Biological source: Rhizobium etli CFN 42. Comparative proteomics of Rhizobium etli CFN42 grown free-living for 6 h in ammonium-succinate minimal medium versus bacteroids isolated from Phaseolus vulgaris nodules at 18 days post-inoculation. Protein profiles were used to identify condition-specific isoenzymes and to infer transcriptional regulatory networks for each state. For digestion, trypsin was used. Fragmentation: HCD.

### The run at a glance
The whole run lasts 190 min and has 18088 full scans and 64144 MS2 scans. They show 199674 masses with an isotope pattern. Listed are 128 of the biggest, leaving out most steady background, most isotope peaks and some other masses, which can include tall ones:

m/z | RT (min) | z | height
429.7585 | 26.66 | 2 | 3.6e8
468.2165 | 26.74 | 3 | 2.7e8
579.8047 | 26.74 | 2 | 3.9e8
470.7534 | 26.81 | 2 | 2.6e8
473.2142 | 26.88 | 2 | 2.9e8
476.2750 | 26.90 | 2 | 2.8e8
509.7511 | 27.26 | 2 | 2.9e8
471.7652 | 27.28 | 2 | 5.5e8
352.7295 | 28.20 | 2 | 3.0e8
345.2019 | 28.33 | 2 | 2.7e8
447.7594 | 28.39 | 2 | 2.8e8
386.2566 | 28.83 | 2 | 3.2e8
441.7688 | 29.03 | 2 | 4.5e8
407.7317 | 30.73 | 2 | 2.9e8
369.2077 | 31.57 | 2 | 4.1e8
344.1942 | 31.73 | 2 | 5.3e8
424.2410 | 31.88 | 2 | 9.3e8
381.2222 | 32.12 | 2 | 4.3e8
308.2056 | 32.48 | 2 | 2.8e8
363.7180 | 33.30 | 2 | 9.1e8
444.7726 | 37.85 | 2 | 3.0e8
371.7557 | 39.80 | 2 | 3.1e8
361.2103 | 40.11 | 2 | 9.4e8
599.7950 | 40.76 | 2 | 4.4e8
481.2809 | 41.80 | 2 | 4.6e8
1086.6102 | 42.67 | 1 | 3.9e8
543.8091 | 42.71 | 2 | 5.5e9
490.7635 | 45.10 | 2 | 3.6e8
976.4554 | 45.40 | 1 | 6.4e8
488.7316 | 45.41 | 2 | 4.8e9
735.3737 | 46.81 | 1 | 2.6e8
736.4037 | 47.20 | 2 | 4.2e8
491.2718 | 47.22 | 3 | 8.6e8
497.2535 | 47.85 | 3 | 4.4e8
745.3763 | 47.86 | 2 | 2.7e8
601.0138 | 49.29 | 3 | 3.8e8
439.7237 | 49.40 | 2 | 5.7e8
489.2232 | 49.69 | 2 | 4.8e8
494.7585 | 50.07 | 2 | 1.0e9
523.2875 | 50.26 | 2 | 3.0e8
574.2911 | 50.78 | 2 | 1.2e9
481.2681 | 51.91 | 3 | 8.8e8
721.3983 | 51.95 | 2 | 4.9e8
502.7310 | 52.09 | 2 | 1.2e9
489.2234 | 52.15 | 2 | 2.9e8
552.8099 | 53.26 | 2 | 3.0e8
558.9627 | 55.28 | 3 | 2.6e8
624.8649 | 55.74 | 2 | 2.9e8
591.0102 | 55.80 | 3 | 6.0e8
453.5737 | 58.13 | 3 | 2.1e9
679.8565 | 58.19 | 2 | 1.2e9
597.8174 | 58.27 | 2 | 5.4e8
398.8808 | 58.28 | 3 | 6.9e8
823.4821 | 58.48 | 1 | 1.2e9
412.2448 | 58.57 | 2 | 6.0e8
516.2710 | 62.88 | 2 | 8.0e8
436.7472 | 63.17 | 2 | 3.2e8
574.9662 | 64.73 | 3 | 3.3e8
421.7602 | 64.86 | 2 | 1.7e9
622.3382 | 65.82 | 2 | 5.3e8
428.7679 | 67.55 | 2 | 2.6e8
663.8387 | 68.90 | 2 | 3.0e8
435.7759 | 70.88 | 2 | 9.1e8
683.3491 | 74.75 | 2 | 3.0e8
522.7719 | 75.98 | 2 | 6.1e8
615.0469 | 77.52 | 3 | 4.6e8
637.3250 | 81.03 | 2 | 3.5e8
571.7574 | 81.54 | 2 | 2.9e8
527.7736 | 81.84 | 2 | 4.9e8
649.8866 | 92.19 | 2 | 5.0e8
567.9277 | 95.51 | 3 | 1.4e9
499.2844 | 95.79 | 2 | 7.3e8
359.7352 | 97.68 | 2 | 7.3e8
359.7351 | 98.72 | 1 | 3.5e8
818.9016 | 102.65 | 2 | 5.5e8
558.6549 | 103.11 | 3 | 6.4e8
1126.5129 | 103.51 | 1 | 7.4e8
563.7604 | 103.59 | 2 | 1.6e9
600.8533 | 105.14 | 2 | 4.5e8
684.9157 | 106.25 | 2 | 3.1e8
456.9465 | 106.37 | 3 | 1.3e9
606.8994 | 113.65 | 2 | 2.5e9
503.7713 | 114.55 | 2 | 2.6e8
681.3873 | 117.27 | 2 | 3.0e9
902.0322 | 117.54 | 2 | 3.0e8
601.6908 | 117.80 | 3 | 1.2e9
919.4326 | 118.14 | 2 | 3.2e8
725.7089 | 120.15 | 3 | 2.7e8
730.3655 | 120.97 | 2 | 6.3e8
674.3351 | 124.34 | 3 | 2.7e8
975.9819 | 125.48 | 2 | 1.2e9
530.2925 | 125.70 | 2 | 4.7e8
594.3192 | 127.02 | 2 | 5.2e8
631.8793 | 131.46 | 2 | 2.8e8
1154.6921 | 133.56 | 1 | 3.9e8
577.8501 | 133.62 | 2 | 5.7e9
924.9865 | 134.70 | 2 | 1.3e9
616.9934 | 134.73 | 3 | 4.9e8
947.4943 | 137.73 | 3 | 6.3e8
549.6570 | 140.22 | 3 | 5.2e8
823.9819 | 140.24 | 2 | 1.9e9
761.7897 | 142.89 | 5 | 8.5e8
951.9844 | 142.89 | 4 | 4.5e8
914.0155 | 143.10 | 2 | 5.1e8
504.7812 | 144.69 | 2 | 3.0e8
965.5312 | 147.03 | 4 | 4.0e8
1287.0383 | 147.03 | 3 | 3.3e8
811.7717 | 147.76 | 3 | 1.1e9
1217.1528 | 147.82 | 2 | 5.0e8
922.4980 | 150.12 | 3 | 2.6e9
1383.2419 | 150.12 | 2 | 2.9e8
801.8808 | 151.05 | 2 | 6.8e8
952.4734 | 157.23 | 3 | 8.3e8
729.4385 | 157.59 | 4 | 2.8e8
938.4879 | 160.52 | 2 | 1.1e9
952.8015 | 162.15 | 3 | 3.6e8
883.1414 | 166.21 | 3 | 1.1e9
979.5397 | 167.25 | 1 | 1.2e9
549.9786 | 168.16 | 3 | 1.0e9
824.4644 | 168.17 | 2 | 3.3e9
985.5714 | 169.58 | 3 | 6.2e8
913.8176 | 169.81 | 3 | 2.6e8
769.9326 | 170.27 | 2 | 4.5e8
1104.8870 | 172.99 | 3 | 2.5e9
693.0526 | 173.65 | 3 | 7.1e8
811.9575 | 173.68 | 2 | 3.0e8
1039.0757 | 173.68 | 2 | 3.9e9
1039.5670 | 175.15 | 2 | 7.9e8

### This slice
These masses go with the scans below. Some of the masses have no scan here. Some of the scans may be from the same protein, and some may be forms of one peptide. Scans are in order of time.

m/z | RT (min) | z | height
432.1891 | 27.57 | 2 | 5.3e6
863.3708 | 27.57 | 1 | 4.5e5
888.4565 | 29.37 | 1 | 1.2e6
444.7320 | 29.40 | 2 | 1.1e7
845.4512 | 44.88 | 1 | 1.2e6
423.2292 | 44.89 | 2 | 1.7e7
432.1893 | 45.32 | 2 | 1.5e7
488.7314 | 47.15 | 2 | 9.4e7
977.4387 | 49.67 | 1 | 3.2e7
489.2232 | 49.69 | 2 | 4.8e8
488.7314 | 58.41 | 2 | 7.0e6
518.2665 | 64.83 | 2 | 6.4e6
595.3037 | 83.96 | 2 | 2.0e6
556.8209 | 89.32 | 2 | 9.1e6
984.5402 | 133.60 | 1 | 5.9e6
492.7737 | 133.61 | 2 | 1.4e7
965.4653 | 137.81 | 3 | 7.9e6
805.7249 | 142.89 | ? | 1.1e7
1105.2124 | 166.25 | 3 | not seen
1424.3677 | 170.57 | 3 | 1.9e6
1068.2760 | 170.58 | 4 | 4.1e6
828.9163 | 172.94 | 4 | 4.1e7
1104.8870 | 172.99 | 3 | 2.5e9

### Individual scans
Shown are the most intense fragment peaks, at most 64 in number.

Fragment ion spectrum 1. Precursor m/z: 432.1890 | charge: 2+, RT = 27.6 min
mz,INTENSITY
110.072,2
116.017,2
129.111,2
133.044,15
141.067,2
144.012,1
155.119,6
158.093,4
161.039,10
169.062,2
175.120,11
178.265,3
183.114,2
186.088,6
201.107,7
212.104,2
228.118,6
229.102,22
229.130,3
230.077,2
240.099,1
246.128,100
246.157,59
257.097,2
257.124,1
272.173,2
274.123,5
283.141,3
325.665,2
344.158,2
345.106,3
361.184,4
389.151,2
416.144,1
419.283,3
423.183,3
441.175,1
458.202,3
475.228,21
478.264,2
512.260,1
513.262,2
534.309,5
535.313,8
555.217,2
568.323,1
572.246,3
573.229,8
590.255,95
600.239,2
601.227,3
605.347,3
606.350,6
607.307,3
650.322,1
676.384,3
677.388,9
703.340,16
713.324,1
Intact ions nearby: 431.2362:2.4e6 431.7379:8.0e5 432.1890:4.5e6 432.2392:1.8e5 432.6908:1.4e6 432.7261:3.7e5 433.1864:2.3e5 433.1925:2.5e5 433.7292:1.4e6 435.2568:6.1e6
Candidate: C[+57.0215]IDNDAR (confidence 99%)
Source protein: Hypothetical conserved protein (RHE_PA00136, Q2K2M2)
Identified fragments: a1 at 133.044; y1-NH3 at 158.093; y1 at 175.120; y2-NH3 at 229.130; int. DN at 230.077; a2 at 246.128; y2 at 246.157; b2 at 274.123; y3-NH3 at 344.158; int. DND at 345.106; y3 at 361.184; b3 at 389.151; int. DNDA at 416.144; precursor-H2O^2 at 423.183; y4-NH3 at 458.202; y4 at 475.228; y5-H2O at 572.246; y5-NH3 at 573.229; y5 at 590.255; y6 at 703.340

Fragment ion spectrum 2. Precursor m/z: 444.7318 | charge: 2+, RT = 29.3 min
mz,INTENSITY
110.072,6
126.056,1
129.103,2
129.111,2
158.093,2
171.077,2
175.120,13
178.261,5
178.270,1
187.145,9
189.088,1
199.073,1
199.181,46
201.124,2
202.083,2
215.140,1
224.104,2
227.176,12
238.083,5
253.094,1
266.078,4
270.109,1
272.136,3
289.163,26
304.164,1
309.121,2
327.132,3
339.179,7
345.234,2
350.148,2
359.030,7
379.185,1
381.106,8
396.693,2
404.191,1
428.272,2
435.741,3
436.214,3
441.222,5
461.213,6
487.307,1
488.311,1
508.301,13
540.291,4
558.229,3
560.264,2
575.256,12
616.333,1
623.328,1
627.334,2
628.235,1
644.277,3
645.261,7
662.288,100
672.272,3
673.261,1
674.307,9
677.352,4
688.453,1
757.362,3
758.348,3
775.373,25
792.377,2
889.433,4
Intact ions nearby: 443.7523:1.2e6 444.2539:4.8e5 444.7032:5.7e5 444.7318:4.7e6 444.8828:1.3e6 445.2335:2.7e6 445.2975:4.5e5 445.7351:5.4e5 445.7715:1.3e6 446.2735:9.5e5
Candidate: ILSNGDNR (confidence 99%)
Source protein: Hypothetical conserved protein (RHE_PA00136, Q2K2M2)
Identified fragments: y1-NH3 at 158.093; y1 at 175.120; a2 at 199.181; int. LS at 201.124; int. SN at 202.083; b2 at 227.176; y2-NH3 at 272.136; y2 at 289.163; y7-H2O^2 at 379.185; y3 at 404.191; y4 at 461.213; y5-NH3 at 558.229; y5 at 575.256; y6-H2O at 644.277; y6-NH3 at 645.261; y6 at 662.288; y7-H2O at 757.362; y7-NH3 at 758.348; y7 at 775.373

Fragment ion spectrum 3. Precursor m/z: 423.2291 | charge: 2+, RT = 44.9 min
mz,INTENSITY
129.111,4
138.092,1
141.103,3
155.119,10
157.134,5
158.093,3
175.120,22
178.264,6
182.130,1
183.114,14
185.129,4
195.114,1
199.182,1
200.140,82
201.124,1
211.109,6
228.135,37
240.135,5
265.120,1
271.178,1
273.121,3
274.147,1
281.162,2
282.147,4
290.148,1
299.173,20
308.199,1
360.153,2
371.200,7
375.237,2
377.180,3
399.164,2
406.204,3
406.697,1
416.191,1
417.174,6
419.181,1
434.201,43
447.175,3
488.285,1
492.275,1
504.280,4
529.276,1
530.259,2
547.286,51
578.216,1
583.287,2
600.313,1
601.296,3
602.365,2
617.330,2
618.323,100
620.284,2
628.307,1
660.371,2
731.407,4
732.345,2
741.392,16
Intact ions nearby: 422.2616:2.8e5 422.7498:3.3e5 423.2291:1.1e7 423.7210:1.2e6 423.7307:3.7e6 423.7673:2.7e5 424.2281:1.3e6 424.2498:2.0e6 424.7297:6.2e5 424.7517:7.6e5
Candidate: NLAIGSDR (confidence 99%)
Source protein: Hypothetical conserved protein (RHE_PA00136, Q2K2M2)
Identified fragments: int. LA-CO at 157.134; y1-NH3 at 158.093; y1 at 175.120; int. LA at 185.129; a2 at 200.140; b2-NH3 at 211.109; b2 at 228.135; a3 at 271.178; y2-NH3 at 273.121; y5^2 at 274.147; b3-H2O at 281.162; b3-NH3 at 282.147; y2 at 290.148; b3 at 299.173; y3-NH3 at 360.153; y3 at 377.180; y4-H2O at 416.191; y4-NH3 at 417.174; y4 at 434.201; y5-H2O at 529.276; y5-NH3 at 530.259; y5 at 547.286; y6-H2O at 600.313; y6-NH3 at 601.296; y6 at 618.323; y7 at 731.407

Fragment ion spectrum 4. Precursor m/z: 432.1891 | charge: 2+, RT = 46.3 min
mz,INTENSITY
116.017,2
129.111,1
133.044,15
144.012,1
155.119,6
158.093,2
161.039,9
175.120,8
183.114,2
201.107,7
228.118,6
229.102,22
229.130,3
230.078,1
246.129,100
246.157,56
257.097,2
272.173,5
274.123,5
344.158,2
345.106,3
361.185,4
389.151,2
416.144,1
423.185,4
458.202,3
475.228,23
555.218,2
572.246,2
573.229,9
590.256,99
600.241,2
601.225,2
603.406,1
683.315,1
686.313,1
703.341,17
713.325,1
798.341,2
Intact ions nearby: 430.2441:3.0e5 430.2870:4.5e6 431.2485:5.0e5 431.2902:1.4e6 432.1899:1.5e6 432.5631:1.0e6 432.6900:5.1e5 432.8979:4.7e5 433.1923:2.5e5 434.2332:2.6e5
Same precursor as scan 1, but 19 min later. Recurring here: that scan's b2, b3, y1, y2, y3, y4, y5 and y6.
Candidate: C[+57.0215]IDNDAR (confidence 99%)
Source protein: Hypothetical conserved protein (RHE_PA00136, Q2K2M2)
Identified fragments: a1 at 133.044; y1-NH3 at 158.093; y1 at 175.120; y2-NH3 at 229.130; int. DN at 230.078; a2 at 246.129; y2 at 246.157; b2 at 274.123; y3-NH3 at 344.158; int. DND at 345.106; y3 at 361.185; b3 at 389.151; int. DNDA at 416.144; precursor-H2O^2 at 423.185; y4-NH3 at 458.202; y4 at 475.228; y5-H2O at 572.246; y5-NH3 at 573.229; y5 at 590.256; y6-NH3 at 686.313; y6 at 703.341

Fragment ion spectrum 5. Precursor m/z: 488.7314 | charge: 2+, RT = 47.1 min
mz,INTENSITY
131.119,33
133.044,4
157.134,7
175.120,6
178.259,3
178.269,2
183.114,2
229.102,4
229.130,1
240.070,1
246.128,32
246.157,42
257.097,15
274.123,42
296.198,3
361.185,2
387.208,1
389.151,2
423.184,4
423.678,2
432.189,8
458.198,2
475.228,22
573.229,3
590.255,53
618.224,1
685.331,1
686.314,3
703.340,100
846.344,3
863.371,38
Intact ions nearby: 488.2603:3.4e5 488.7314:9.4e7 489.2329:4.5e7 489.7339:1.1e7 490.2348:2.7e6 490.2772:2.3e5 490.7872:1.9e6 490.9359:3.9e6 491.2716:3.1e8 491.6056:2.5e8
Compared with scan 4, this peptide measures about 113.08 Da heavier. Shared peaks include scan 4's y1, y2, y3, y4, y5 and y6. Moved by the same mass: that scan's b2 to 387.208 (b3 here).
Candidate: LC[+57.0215]IDNDAR (confidence 99%)
Source protein: Hypothetical conserved protein (RHE_PA00136, Q2K2M2)
Identified fragments: imm. C(cam) at 133.044; y1 at 175.120; y2-NH3 at 229.130; a2 at 246.128; y2 at 246.157; b2 at 274.123; y3 at 361.185; b3 at 387.208; int. C[+57.0215]ID at 389.151; y7-H2O^2 at 423.184; y7-NH3^2 at 423.678; y7^2 at 432.189; y4-NH3 at 458.198; y4 at 475.228; y5-NH3 at 573.229; y5 at 590.255; y6-H2O at 685.331; y6-NH3 at 686.314; y6 at 703.340; y7-NH3 at 846.344; y7 at 863.371

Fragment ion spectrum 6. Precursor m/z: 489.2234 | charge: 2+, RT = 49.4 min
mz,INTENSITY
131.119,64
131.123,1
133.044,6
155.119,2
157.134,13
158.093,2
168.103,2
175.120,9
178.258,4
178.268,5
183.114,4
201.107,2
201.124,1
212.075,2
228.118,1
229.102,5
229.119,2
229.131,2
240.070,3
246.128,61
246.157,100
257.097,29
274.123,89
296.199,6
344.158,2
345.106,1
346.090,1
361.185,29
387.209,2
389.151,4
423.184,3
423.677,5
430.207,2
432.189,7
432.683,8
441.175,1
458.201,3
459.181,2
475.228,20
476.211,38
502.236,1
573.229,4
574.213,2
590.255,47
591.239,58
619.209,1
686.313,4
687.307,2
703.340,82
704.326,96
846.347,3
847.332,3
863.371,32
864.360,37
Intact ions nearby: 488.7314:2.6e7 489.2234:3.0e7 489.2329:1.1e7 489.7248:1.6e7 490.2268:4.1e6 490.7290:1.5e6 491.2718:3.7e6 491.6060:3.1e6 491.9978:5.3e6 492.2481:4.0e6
Compared with scan 5, the neutral mass is about 0.98 Da heavier. Shared peaks include scan 5's b2, b3, y1, y2 and y3. Shifted by that mass, divided by the ion's charge: that scan's y4 to 476.211, y5 to 591.239, y6 to 704.326, y7 to 864.360, y7^2 to 432.683.
Candidate: LC[+57.0215]IDN[+0.9840]DAR (confidence 99%)
Source protein: Hypothetical conserved protein (RHE_PA00136, Q2K2M2)
Identified fragments: imm. C(cam) at 133.044; y1-NH3 at 158.093; y1 at 175.120; int. ID-CO at 201.124; int. ID at 229.119; y2-NH3 at 229.131; a2 at 246.128; y2 at 246.157; b2 at 274.123; y3-NH3 at 344.158; int. DN[+0.9840]D at 346.090; y3 at 361.185; b3 at 387.209; int. C[+57.0215]ID at 389.151; y7-H2O^2 at 423.677; y7^2 at 432.683; y4-H2O at 458.201; y4-NH3 at 459.181; y4 at 476.211; b4 at 502.236; y5-H2O at 573.229; y5-NH3 at 574.213; y5 at 591.239; y6-H2O at 686.313; y6 at 704.326; y7-H2O at 846.347; y7-NH3 at 847.332; y7 at 864.360

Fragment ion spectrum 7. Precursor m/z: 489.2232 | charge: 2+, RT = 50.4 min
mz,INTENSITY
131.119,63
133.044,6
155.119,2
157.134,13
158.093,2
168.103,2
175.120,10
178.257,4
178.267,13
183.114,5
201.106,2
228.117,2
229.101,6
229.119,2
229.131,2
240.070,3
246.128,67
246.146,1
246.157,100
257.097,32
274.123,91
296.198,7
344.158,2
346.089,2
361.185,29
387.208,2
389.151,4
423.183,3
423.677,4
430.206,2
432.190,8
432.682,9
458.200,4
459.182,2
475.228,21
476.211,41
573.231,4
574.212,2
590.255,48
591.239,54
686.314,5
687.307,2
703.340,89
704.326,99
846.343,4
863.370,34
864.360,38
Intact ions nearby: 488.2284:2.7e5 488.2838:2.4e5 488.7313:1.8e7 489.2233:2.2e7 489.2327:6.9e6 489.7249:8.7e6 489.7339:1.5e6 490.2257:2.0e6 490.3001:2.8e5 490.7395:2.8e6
Same precursor as scan 6. The peaks in common include scan 6's y1, y2, y3, y4, y5, y6, y7 and y7^2.
Candidate: LC[+57.0215]IDN[+0.9840]DAR (confidence 98%)
Source protein: Hypothetical conserved protein (RHE_PA00136, Q2K2M2)
Identified fragments: imm. C(cam) at 133.044; y1-NH3 at 158.093; y1 at 175.120; int. ID at 229.119; y2-NH3 at 229.131; a2 at 246.128; y2 at 246.157; b2 at 274.123; y3-NH3 at 344.158; int. DN[+0.9840]D at 346.089; y3 at 361.185; b3 at 387.208; int. C[+57.0215]ID at 389.151; y7-H2O^2 at 423.677; y7^2 at 432.682; y4-H2O at 458.200; y4-NH3 at 459.182; y4 at 476.211; y5-H2O at 573.231; y5-NH3 at 574.212; y5 at 591.239; y6-H2O at 686.314; y6 at 704.326; y7-H2O at 846.343; y7 at 864.360

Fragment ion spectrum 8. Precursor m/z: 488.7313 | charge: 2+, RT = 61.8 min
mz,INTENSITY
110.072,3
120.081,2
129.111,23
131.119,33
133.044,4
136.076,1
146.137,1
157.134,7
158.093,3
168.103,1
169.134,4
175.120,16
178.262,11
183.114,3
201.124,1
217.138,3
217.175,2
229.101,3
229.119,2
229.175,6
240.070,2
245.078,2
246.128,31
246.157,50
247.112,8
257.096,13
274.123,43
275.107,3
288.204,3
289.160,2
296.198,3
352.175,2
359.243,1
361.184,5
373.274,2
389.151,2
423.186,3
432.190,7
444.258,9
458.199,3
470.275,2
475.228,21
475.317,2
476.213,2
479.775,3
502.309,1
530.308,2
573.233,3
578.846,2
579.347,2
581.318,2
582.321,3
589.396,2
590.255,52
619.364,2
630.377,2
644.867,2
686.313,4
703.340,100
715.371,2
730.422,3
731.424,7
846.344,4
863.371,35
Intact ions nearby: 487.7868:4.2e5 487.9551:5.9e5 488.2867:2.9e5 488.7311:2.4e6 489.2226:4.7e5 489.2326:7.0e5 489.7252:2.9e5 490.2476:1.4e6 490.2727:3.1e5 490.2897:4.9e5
The same precursor as scan 5, but 15 min later. Recurring here: scan 5's y1, y2, y3, y4, y5, y6, y7 and y7^2.
Candidate: LC[+57.0215]IDNDAR (confidence 99%)
Source protein: Hypothetical conserved protein (RHE_PA00136, Q2K2M2)
Identified fragments: imm. C(cam) at 133.044; y1-NH3 at 158.093; y1 at 175.120; int. ID-CO at 201.124; int. ID at 229.119; a2 at 246.128; y2 at 246.157; b2 at 274.123; y6^2 at 352.175; y3 at 361.184; int. C[+57.0215]ID at 389.151; y7-H2O^2 at 423.186; y7^2 at 432.190; y4-NH3 at 458.199; y4 at 475.228; y5-NH3 at 573.233; y5 at 590.255; y6-NH3 at 686.313; y6 at 703.340; y7-NH3 at 846.344; y7 at 863.371

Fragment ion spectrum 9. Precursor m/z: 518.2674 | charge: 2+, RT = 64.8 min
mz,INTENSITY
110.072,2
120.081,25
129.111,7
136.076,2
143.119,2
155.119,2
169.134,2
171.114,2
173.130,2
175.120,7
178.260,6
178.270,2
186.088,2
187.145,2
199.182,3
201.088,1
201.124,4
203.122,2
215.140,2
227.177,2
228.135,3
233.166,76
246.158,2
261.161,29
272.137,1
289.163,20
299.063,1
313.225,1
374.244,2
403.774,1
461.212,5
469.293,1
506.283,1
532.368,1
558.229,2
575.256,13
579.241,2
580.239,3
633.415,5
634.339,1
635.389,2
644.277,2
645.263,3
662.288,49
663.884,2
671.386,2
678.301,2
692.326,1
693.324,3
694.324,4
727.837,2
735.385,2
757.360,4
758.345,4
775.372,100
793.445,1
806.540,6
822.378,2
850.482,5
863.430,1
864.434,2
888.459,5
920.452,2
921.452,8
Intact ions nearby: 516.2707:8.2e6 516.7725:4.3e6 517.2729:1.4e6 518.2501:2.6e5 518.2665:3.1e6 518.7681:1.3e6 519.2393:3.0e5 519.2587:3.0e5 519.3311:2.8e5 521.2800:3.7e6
Against scan 2, this peptide measures about 147.07 Da heavier. The peaks in common include scan 2's y1, y2, y4, y5, y6 and y7. Shifted by that mass: scan 2's b2 to 374.244 (b3 here).
Candidate: FILSNGDNR (confidence 99%)
Source protein: Hypothetical conserved protein (RHE_PA00136, Q2K2M2)
Identified fragments: imm. F at 120.081; int. LS-CO at 173.130; y1 at 175.120; int. IL-CO at 199.182; int. LS at 201.124; int. IL at 227.177; a2 at 233.166; b2 at 261.161; y2-NH3 at 272.137; y2 at 289.163; b3 at 374.244; y4 at 461.212; y5-NH3 at 558.229; y5 at 575.256; y6-H2O at 644.277; y6-NH3 at 645.263; y6 at 662.288; y7-H2O at 757.360; y7-NH3 at 758.345; y7 at 775.372; y8 at 888.459

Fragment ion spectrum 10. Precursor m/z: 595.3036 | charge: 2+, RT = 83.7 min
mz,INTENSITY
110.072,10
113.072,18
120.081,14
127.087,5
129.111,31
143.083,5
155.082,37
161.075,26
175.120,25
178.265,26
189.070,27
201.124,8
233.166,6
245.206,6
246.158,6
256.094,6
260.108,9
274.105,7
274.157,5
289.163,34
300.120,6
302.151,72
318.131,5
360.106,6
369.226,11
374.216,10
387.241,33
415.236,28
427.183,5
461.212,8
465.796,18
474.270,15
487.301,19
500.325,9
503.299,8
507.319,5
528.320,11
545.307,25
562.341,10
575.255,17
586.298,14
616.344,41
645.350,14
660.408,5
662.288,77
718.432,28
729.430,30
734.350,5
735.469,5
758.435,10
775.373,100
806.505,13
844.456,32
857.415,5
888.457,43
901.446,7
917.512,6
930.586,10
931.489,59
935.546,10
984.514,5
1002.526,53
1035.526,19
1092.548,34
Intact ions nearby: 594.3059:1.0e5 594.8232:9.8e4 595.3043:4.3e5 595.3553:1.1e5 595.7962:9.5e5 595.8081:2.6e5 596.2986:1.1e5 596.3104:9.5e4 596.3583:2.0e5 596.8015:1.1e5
Compared with scan 9, the neutral mass is about 154.07 Da heavier. The peaks in common include that scan's y1, y2, y4, y5, y6, y7 and y8. Shifted by that mass: scan 9's b2 to 415.236 (b4 here), b3 to 528.320 (b5 here).
Candidate: PGFILSNGDNR (confidence 99%)
Source protein: Hypothetical conserved protein (RHE_PA00136, Q2K2M2)
Identified fragments: imm. F at 120.081; a2 at 127.087; b2 at 155.082; y1 at 175.120; int. LS at 201.124; a3 at 274.157; y2 at 289.163; b3 at 302.151; a4 at 387.241; b4 at 415.236; y4 at 461.212; a5 at 500.325; b5 at 528.320; y5 at 575.255; precursor-H2O^2 at 586.298; y6 at 662.288; y7 at 775.373; y8 at 888.457; b9 at 901.446; y9 at 1035.526; y10 at 1092.548

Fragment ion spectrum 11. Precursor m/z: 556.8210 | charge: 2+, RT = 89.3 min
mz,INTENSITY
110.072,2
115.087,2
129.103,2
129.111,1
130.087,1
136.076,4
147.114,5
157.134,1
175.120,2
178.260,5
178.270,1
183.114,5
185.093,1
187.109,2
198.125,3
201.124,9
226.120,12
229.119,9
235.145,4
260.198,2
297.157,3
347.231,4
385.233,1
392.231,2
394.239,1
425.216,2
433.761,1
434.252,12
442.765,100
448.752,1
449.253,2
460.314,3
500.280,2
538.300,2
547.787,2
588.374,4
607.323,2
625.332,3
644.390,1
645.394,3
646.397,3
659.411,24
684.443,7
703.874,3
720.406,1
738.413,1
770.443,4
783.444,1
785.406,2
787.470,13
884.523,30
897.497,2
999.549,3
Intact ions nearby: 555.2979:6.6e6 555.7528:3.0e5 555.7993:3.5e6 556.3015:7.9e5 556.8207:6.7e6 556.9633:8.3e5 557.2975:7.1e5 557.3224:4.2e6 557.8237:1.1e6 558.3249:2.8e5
Candidate: LDPQAQLSLK (confidence 99%)
Source protein: Hypothetical conserved protein (RHE_PA00136, Q2K2M2)
Identified fragments: y1-H2O at 129.103; y1-NH3 at 130.087; y1 at 147.114; int. PQ-CO at 198.125; a2 at 201.124; int. PQ at 226.120; b2 at 229.119; y2 at 260.198; int. PQA at 297.157; y3 at 347.231; y7-H2O^2 at 385.233; y7^2 at 394.239; int. PQAQ at 425.216; y8-H2O^2 at 433.761; y8-NH3^2 at 434.252; y8^2 at 442.765; y4 at 460.314; y9^2 at 500.280; int. PQAQL at 538.300; y5 at 588.374; int. PQAQLS at 625.332; y6 at 659.411; y7-NH3 at 770.443; y7 at 787.470; y8 at 884.523; y9 at 999.549

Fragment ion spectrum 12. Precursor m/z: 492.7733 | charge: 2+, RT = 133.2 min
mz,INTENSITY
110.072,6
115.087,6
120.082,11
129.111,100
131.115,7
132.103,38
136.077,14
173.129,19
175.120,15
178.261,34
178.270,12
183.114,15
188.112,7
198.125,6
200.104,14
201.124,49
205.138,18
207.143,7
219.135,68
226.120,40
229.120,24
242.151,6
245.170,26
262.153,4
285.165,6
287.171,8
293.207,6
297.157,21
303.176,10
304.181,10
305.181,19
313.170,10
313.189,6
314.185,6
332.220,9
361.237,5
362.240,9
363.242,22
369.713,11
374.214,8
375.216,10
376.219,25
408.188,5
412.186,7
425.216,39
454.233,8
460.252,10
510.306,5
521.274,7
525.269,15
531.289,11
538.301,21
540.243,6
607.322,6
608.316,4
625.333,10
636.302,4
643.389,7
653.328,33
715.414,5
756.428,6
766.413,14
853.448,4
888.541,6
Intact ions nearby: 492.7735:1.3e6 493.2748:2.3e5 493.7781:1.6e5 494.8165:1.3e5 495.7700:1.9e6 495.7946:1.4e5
Against scan 11, the neutral mass is about 128.10 Da lighter. Shared peaks include scan 11's b2. Shifted by that mass: that scan's y2 to 132.103 (y1 here), y3 to 219.135 (y2 here), y4 to 332.220 (y3 here), y8 to 756.428 (y7 here).
Candidate: LDPQAQLSL (confidence 99%)
Source protein: Hypothetical conserved protein (RHE_PA00136, Q2K2M2)
Identified fragments: y1 at 132.103; a2 at 201.124; y2 at 219.135; b2 at 229.120; int. PQA at 297.157; int. AQL at 313.189; y3 at 332.220; int. DPQA at 412.186; int. PQAQ at 425.216; b4 at 454.233; b5 at 525.269; int. PQAQL at 538.301; a6 at 625.333; b6-NH3 at 636.302; b6 at 653.328; y7 at 756.428; b7 at 766.413; b8 at 853.448

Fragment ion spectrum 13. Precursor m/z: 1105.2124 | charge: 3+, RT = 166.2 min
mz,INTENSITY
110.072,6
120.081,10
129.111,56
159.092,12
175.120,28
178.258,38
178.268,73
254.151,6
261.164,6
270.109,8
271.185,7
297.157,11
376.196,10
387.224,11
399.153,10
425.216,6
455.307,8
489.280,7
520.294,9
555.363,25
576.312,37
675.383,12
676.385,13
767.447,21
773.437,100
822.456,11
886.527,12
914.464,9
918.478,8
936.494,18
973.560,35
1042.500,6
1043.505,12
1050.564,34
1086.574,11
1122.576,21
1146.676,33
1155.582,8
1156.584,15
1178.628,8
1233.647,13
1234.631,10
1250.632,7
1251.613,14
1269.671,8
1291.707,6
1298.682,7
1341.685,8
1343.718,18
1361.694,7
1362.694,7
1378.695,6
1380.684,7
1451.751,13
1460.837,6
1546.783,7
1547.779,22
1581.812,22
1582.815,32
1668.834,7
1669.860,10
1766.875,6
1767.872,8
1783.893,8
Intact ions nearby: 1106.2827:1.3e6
Candidate: GTSTGNRIWLFQFN[+0.9840]GSPAQQWNFVSLSNR (confidence 80%); else GTSTGNRIWLFQ[+0.9840]FNGSPAQQWNFVSLSNR (confidence 10%)
Source protein: Hypothetical conserved protein (RHE_PA00136, Q2K2M2)
Identified fragments, assuming the first: imm. F at 120.081; imm. W at 159.092; y1 at 175.120; int. PAQ at 297.157; y3 at 376.196; int. VSLS at 387.224; int. PAQQ at 425.216; y4 at 489.280; y5 at 576.312; y6 at 675.383; y7 at 822.456; y8-H2O at 918.478; y8 at 936.494; b10 at 1086.574; y9 at 1122.576; b11 at 1233.647; y10 at 1250.632; b12 at 1361.694; b12 13C at 1362.694; y11 at 1378.695; y13 at 1546.783

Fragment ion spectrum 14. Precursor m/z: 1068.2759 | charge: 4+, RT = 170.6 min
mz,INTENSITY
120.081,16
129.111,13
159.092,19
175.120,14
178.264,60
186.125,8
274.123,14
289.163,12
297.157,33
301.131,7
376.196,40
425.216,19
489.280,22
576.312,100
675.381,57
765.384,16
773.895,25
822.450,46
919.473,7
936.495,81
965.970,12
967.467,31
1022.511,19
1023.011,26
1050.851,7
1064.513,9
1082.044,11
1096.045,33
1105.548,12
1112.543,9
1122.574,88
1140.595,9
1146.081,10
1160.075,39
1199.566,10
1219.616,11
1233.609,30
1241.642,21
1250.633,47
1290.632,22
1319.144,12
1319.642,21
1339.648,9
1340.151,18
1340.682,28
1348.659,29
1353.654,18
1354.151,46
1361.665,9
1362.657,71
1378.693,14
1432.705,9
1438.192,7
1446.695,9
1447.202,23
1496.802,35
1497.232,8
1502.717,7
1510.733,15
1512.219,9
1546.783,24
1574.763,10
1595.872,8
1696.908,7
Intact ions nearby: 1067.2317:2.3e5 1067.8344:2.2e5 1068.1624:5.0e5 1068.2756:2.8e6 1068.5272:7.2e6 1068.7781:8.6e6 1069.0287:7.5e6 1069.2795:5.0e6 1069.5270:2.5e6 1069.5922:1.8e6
Candidate: LC[+57.0215]IDNDARGTSTGNRIWLFQFNGSPAQQWNFVSLSNR (confidence 99%)
Source protein: Hypothetical conserved protein (RHE_PA00136, Q2K2M2)
Identified fragments: imm. F at 120.081; imm. W at 159.092; y1 at 175.120; b2 at 274.123; y2 at 289.163; int. PAQ at 297.157; int. WN at 301.131; y3 at 376.196; int. PAQQ at 425.216; y4 at 489.280; y5 at 576.312; y6 at 675.381; y13-NH3^2 at 765.384; y13^2 at 773.895; y7 at 822.450; y8-NH3 at 919.473; y8 at 936.495; b17^2 at 965.970; y17-H2O^2 at 967.467; b18^2 at 1022.511; b18^2 13C at 1023.011; b19^2 at 1096.045; y9-NH3 at 1105.548; y9 at 1122.574; b20^2 at 1160.075; b21^2 at 1233.609; y10 at 1250.633; b22^2 at 1290.632; b23^2 at 1319.144; b23^2 13C at 1319.642; b24-H2O^2 at 1353.654; b24-NH3^2 at 1354.151; y11-NH3 at 1361.665; b24^2 at 1362.657; y11 at 1378.693; y12-NH3 at 1432.705; b26-NH3^2 at 1438.192; b26^2 at 1446.695; b26^2 13C at 1447.202; b27^2 at 1510.733; y13 at 1546.783; b28^2 at 1574.763

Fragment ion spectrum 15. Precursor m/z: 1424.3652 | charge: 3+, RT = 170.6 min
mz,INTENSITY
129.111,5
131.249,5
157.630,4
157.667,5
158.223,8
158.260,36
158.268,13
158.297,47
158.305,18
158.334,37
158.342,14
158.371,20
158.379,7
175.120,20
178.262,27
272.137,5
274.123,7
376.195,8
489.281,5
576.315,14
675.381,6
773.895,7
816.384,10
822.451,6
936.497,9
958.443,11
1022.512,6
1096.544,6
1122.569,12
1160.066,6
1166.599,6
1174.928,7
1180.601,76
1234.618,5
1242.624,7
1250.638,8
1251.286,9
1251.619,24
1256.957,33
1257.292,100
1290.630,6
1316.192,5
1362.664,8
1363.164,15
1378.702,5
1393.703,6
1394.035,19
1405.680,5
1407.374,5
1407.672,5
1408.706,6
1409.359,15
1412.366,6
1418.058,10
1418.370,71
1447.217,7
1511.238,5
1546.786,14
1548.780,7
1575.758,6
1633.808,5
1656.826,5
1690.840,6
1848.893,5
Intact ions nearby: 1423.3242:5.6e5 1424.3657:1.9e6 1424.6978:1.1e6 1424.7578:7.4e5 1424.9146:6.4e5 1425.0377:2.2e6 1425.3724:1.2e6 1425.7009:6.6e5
Candidate: LC[+57.0215]IDNDARGTSTGNRIWLFQFNGSPAQQWNFVSLSNR as its M+1 isotope (confidence 98%)
Source protein: Hypothetical conserved protein (RHE_PA00136, Q2K2M2)
Identified fragments: y1 at 175.120; y2-NH3 at 272.137; b2 at 274.123; y3 at 376.195; y4 at 489.281; y5 at 576.315; y6 at 675.381; y13^2 at 773.895; b15^2 at 816.384; y7 at 822.451; y8 at 936.497; b8 at 958.443; b18^2 at 1022.512; y9 at 1122.569; b20^2 at 1160.066; y10 at 1250.638; b22^2 at 1290.630; b24^2 at 1362.664; b24^2 13C at 1363.164; y11 at 1378.702; precursor-NH3^3 at 1418.370; y13 at 1546.786; y14 at 1633.808; y29^2 at 1656.826; y15 at 1690.840

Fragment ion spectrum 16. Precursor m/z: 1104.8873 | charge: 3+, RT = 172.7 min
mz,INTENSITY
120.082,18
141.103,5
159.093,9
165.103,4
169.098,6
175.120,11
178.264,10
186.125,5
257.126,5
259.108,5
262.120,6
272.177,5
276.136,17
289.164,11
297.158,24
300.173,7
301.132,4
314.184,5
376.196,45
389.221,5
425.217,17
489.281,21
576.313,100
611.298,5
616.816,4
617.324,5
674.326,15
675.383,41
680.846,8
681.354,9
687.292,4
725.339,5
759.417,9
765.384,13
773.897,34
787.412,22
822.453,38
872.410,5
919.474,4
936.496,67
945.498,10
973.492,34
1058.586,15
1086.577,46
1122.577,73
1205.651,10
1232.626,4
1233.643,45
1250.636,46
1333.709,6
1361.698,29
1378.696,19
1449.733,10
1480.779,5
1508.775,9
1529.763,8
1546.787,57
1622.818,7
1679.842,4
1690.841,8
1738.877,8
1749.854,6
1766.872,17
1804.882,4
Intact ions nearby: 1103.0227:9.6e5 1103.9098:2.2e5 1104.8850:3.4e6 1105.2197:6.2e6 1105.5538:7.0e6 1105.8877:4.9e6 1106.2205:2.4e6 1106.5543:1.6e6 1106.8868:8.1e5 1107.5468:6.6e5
Relative to scan 14, the neutral mass is about 957.43 Da lighter. Shared peaks include scan 14's y6, y7, y8, y9, y10, y11, y13 and y13^2. Moved by the same mass, divided by the ion's charge: scan 14's b19^2 to 617.324 (b11^2 here), b20^2 to 681.354 (b12^2 here).
Candidate: GTSTGNRIWLFQFNGSPAQQWNFVSLSNR (confidence 99%)
Source protein: Hypothetical conserved protein (RHE_PA00136, Q2K2M2)
Identified fragments: imm. F at 120.082; int. PA-CO at 141.103; imm. W at 159.093; int. PA at 169.098; y1 at 175.120; int. QQ at 257.126; int. NGS at 259.108; int. FN at 262.120; int. IW-CO at 272.177; int. FQ at 276.136; y2 at 289.164; int. PAQ at 297.158; int. IW at 300.173; int. WN at 301.132; y3 at 376.196; int. LFQ at 389.221; int. PAQQ at 425.217; y4 at 489.281; y5 at 576.313; int. PAQQW at 611.298; y10-H2O^2 at 616.816; b11^2 at 617.324; b7 at 674.326; y6 at 675.383; y11-H2O^2 at 680.846; b12^2 at 681.354; int. PAQQWN at 725.339; a8 at 759.417; y13-NH3^2 at 765.384; y13^2 at 773.897; b8 at 787.412; y7 at 822.453; y8-NH3 at 919.474; y8 at 936.496; a9 at 945.498; b9 at 973.492; a10 at 1058.586; b10 at 1086.577; y9 at 1122.577; a11 at 1205.651; y10-H2O at 1232.626; b11 at 1233.643; y10 at 1250.636; a12 at 1333.709; b12 at 1361.698; y11 at 1378.696; y12 at 1449.733; a13 at 1480.779; b13 at 1508.775; y13-NH3 at 1529.763; y13 at 1546.787; b14 at 1622.818; b15 at 1679.842; y15 at 1690.841; a16 at 1738.877; b16-NH3 at 1749.854; b16 at 1766.872; y16 at 1804.882

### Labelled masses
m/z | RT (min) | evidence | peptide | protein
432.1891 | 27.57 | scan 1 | C[+57.0215]IDNDAR | Hypothetical conserved protein (Q2K2M2)
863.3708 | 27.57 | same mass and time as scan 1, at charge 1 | C[+57.0215]IDNDAR | Hypothetical conserved protein (Q2K2M2)
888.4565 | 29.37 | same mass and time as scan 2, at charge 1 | ILSNGDNR | Hypothetical conserved protein (Q2K2M2)
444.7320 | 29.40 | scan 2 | ILSNGDNR | Hypothetical conserved protein (Q2K2M2)
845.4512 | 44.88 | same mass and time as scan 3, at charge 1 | NLAIGSDR | Hypothetical conserved protein (Q2K2M2)
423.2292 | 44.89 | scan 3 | NLAIGSDR | Hypothetical conserved protein (Q2K2M2)
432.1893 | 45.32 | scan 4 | C[+57.0215]IDNDAR | Hypothetical conserved protein (Q2K2M2)
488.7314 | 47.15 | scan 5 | LC[+57.0215]IDNDAR | Hypothetical conserved protein (Q2K2M2)
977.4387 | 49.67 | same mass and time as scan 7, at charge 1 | LC[+57.0215]IDN[+0.9840]DAR | Hypothetical conserved protein (Q2K2M2)
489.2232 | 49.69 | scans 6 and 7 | LC[+57.0215]IDN[+0.9840]DAR | Hypothetical conserved protein (Q2K2M2)
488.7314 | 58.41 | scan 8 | LC[+57.0215]IDNDAR | Hypothetical conserved protein (Q2K2M2)
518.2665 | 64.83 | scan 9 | FILSNGDNR | Hypothetical conserved protein (Q2K2M2)
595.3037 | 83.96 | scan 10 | PGFILSNGDNR | Hypothetical conserved protein (Q2K2M2)
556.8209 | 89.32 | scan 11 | LDPQAQLSLK | Hypothetical conserved protein (Q2K2M2)
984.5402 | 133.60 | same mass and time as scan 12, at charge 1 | LDPQAQLSL | Hypothetical conserved protein (Q2K2M2)
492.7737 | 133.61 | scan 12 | LDPQAQLSL | Hypothetical conserved protein (Q2K2M2)
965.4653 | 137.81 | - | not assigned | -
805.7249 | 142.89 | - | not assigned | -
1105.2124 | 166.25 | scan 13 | GTSTGNRIWLFQFN[+0.9840]GSPAQQWNFVSLSNR (site uncertain) | Hypothetical conserved protein (Q2K2M2)
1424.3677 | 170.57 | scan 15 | LC[+57.0215]IDNDARGTSTGNRIWLFQFNGSPAQQWNFVSLSNR as its M+1 isotope | Hypothetical conserved protein (Q2K2M2)
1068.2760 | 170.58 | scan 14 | LC[+57.0215]IDNDARGTSTGNRIWLFQFNGSPAQQWNFVSLSNR | Hypothetical conserved protein (Q2K2M2)
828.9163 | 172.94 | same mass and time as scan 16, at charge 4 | GTSTGNRIWLFQFNGSPAQQWNFVSLSNR | Hypothetical conserved protein (Q2K2M2)
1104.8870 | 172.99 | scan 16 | GTSTGNRIWLFQFNGSPAQQWNFVSLSNR | Hypothetical conserved protein (Q2K2M2)

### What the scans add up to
- Scans 1, 2, 3, 4, 5, 6, 7, 8, 9, 10, 11, 12, 13, 14, 15 and 16: 10 peptides of Hypothetical conserved protein (RHE_PA00136, Q2K2M2). These scans cover residues 59-76 and 93-140 of its 150 residues.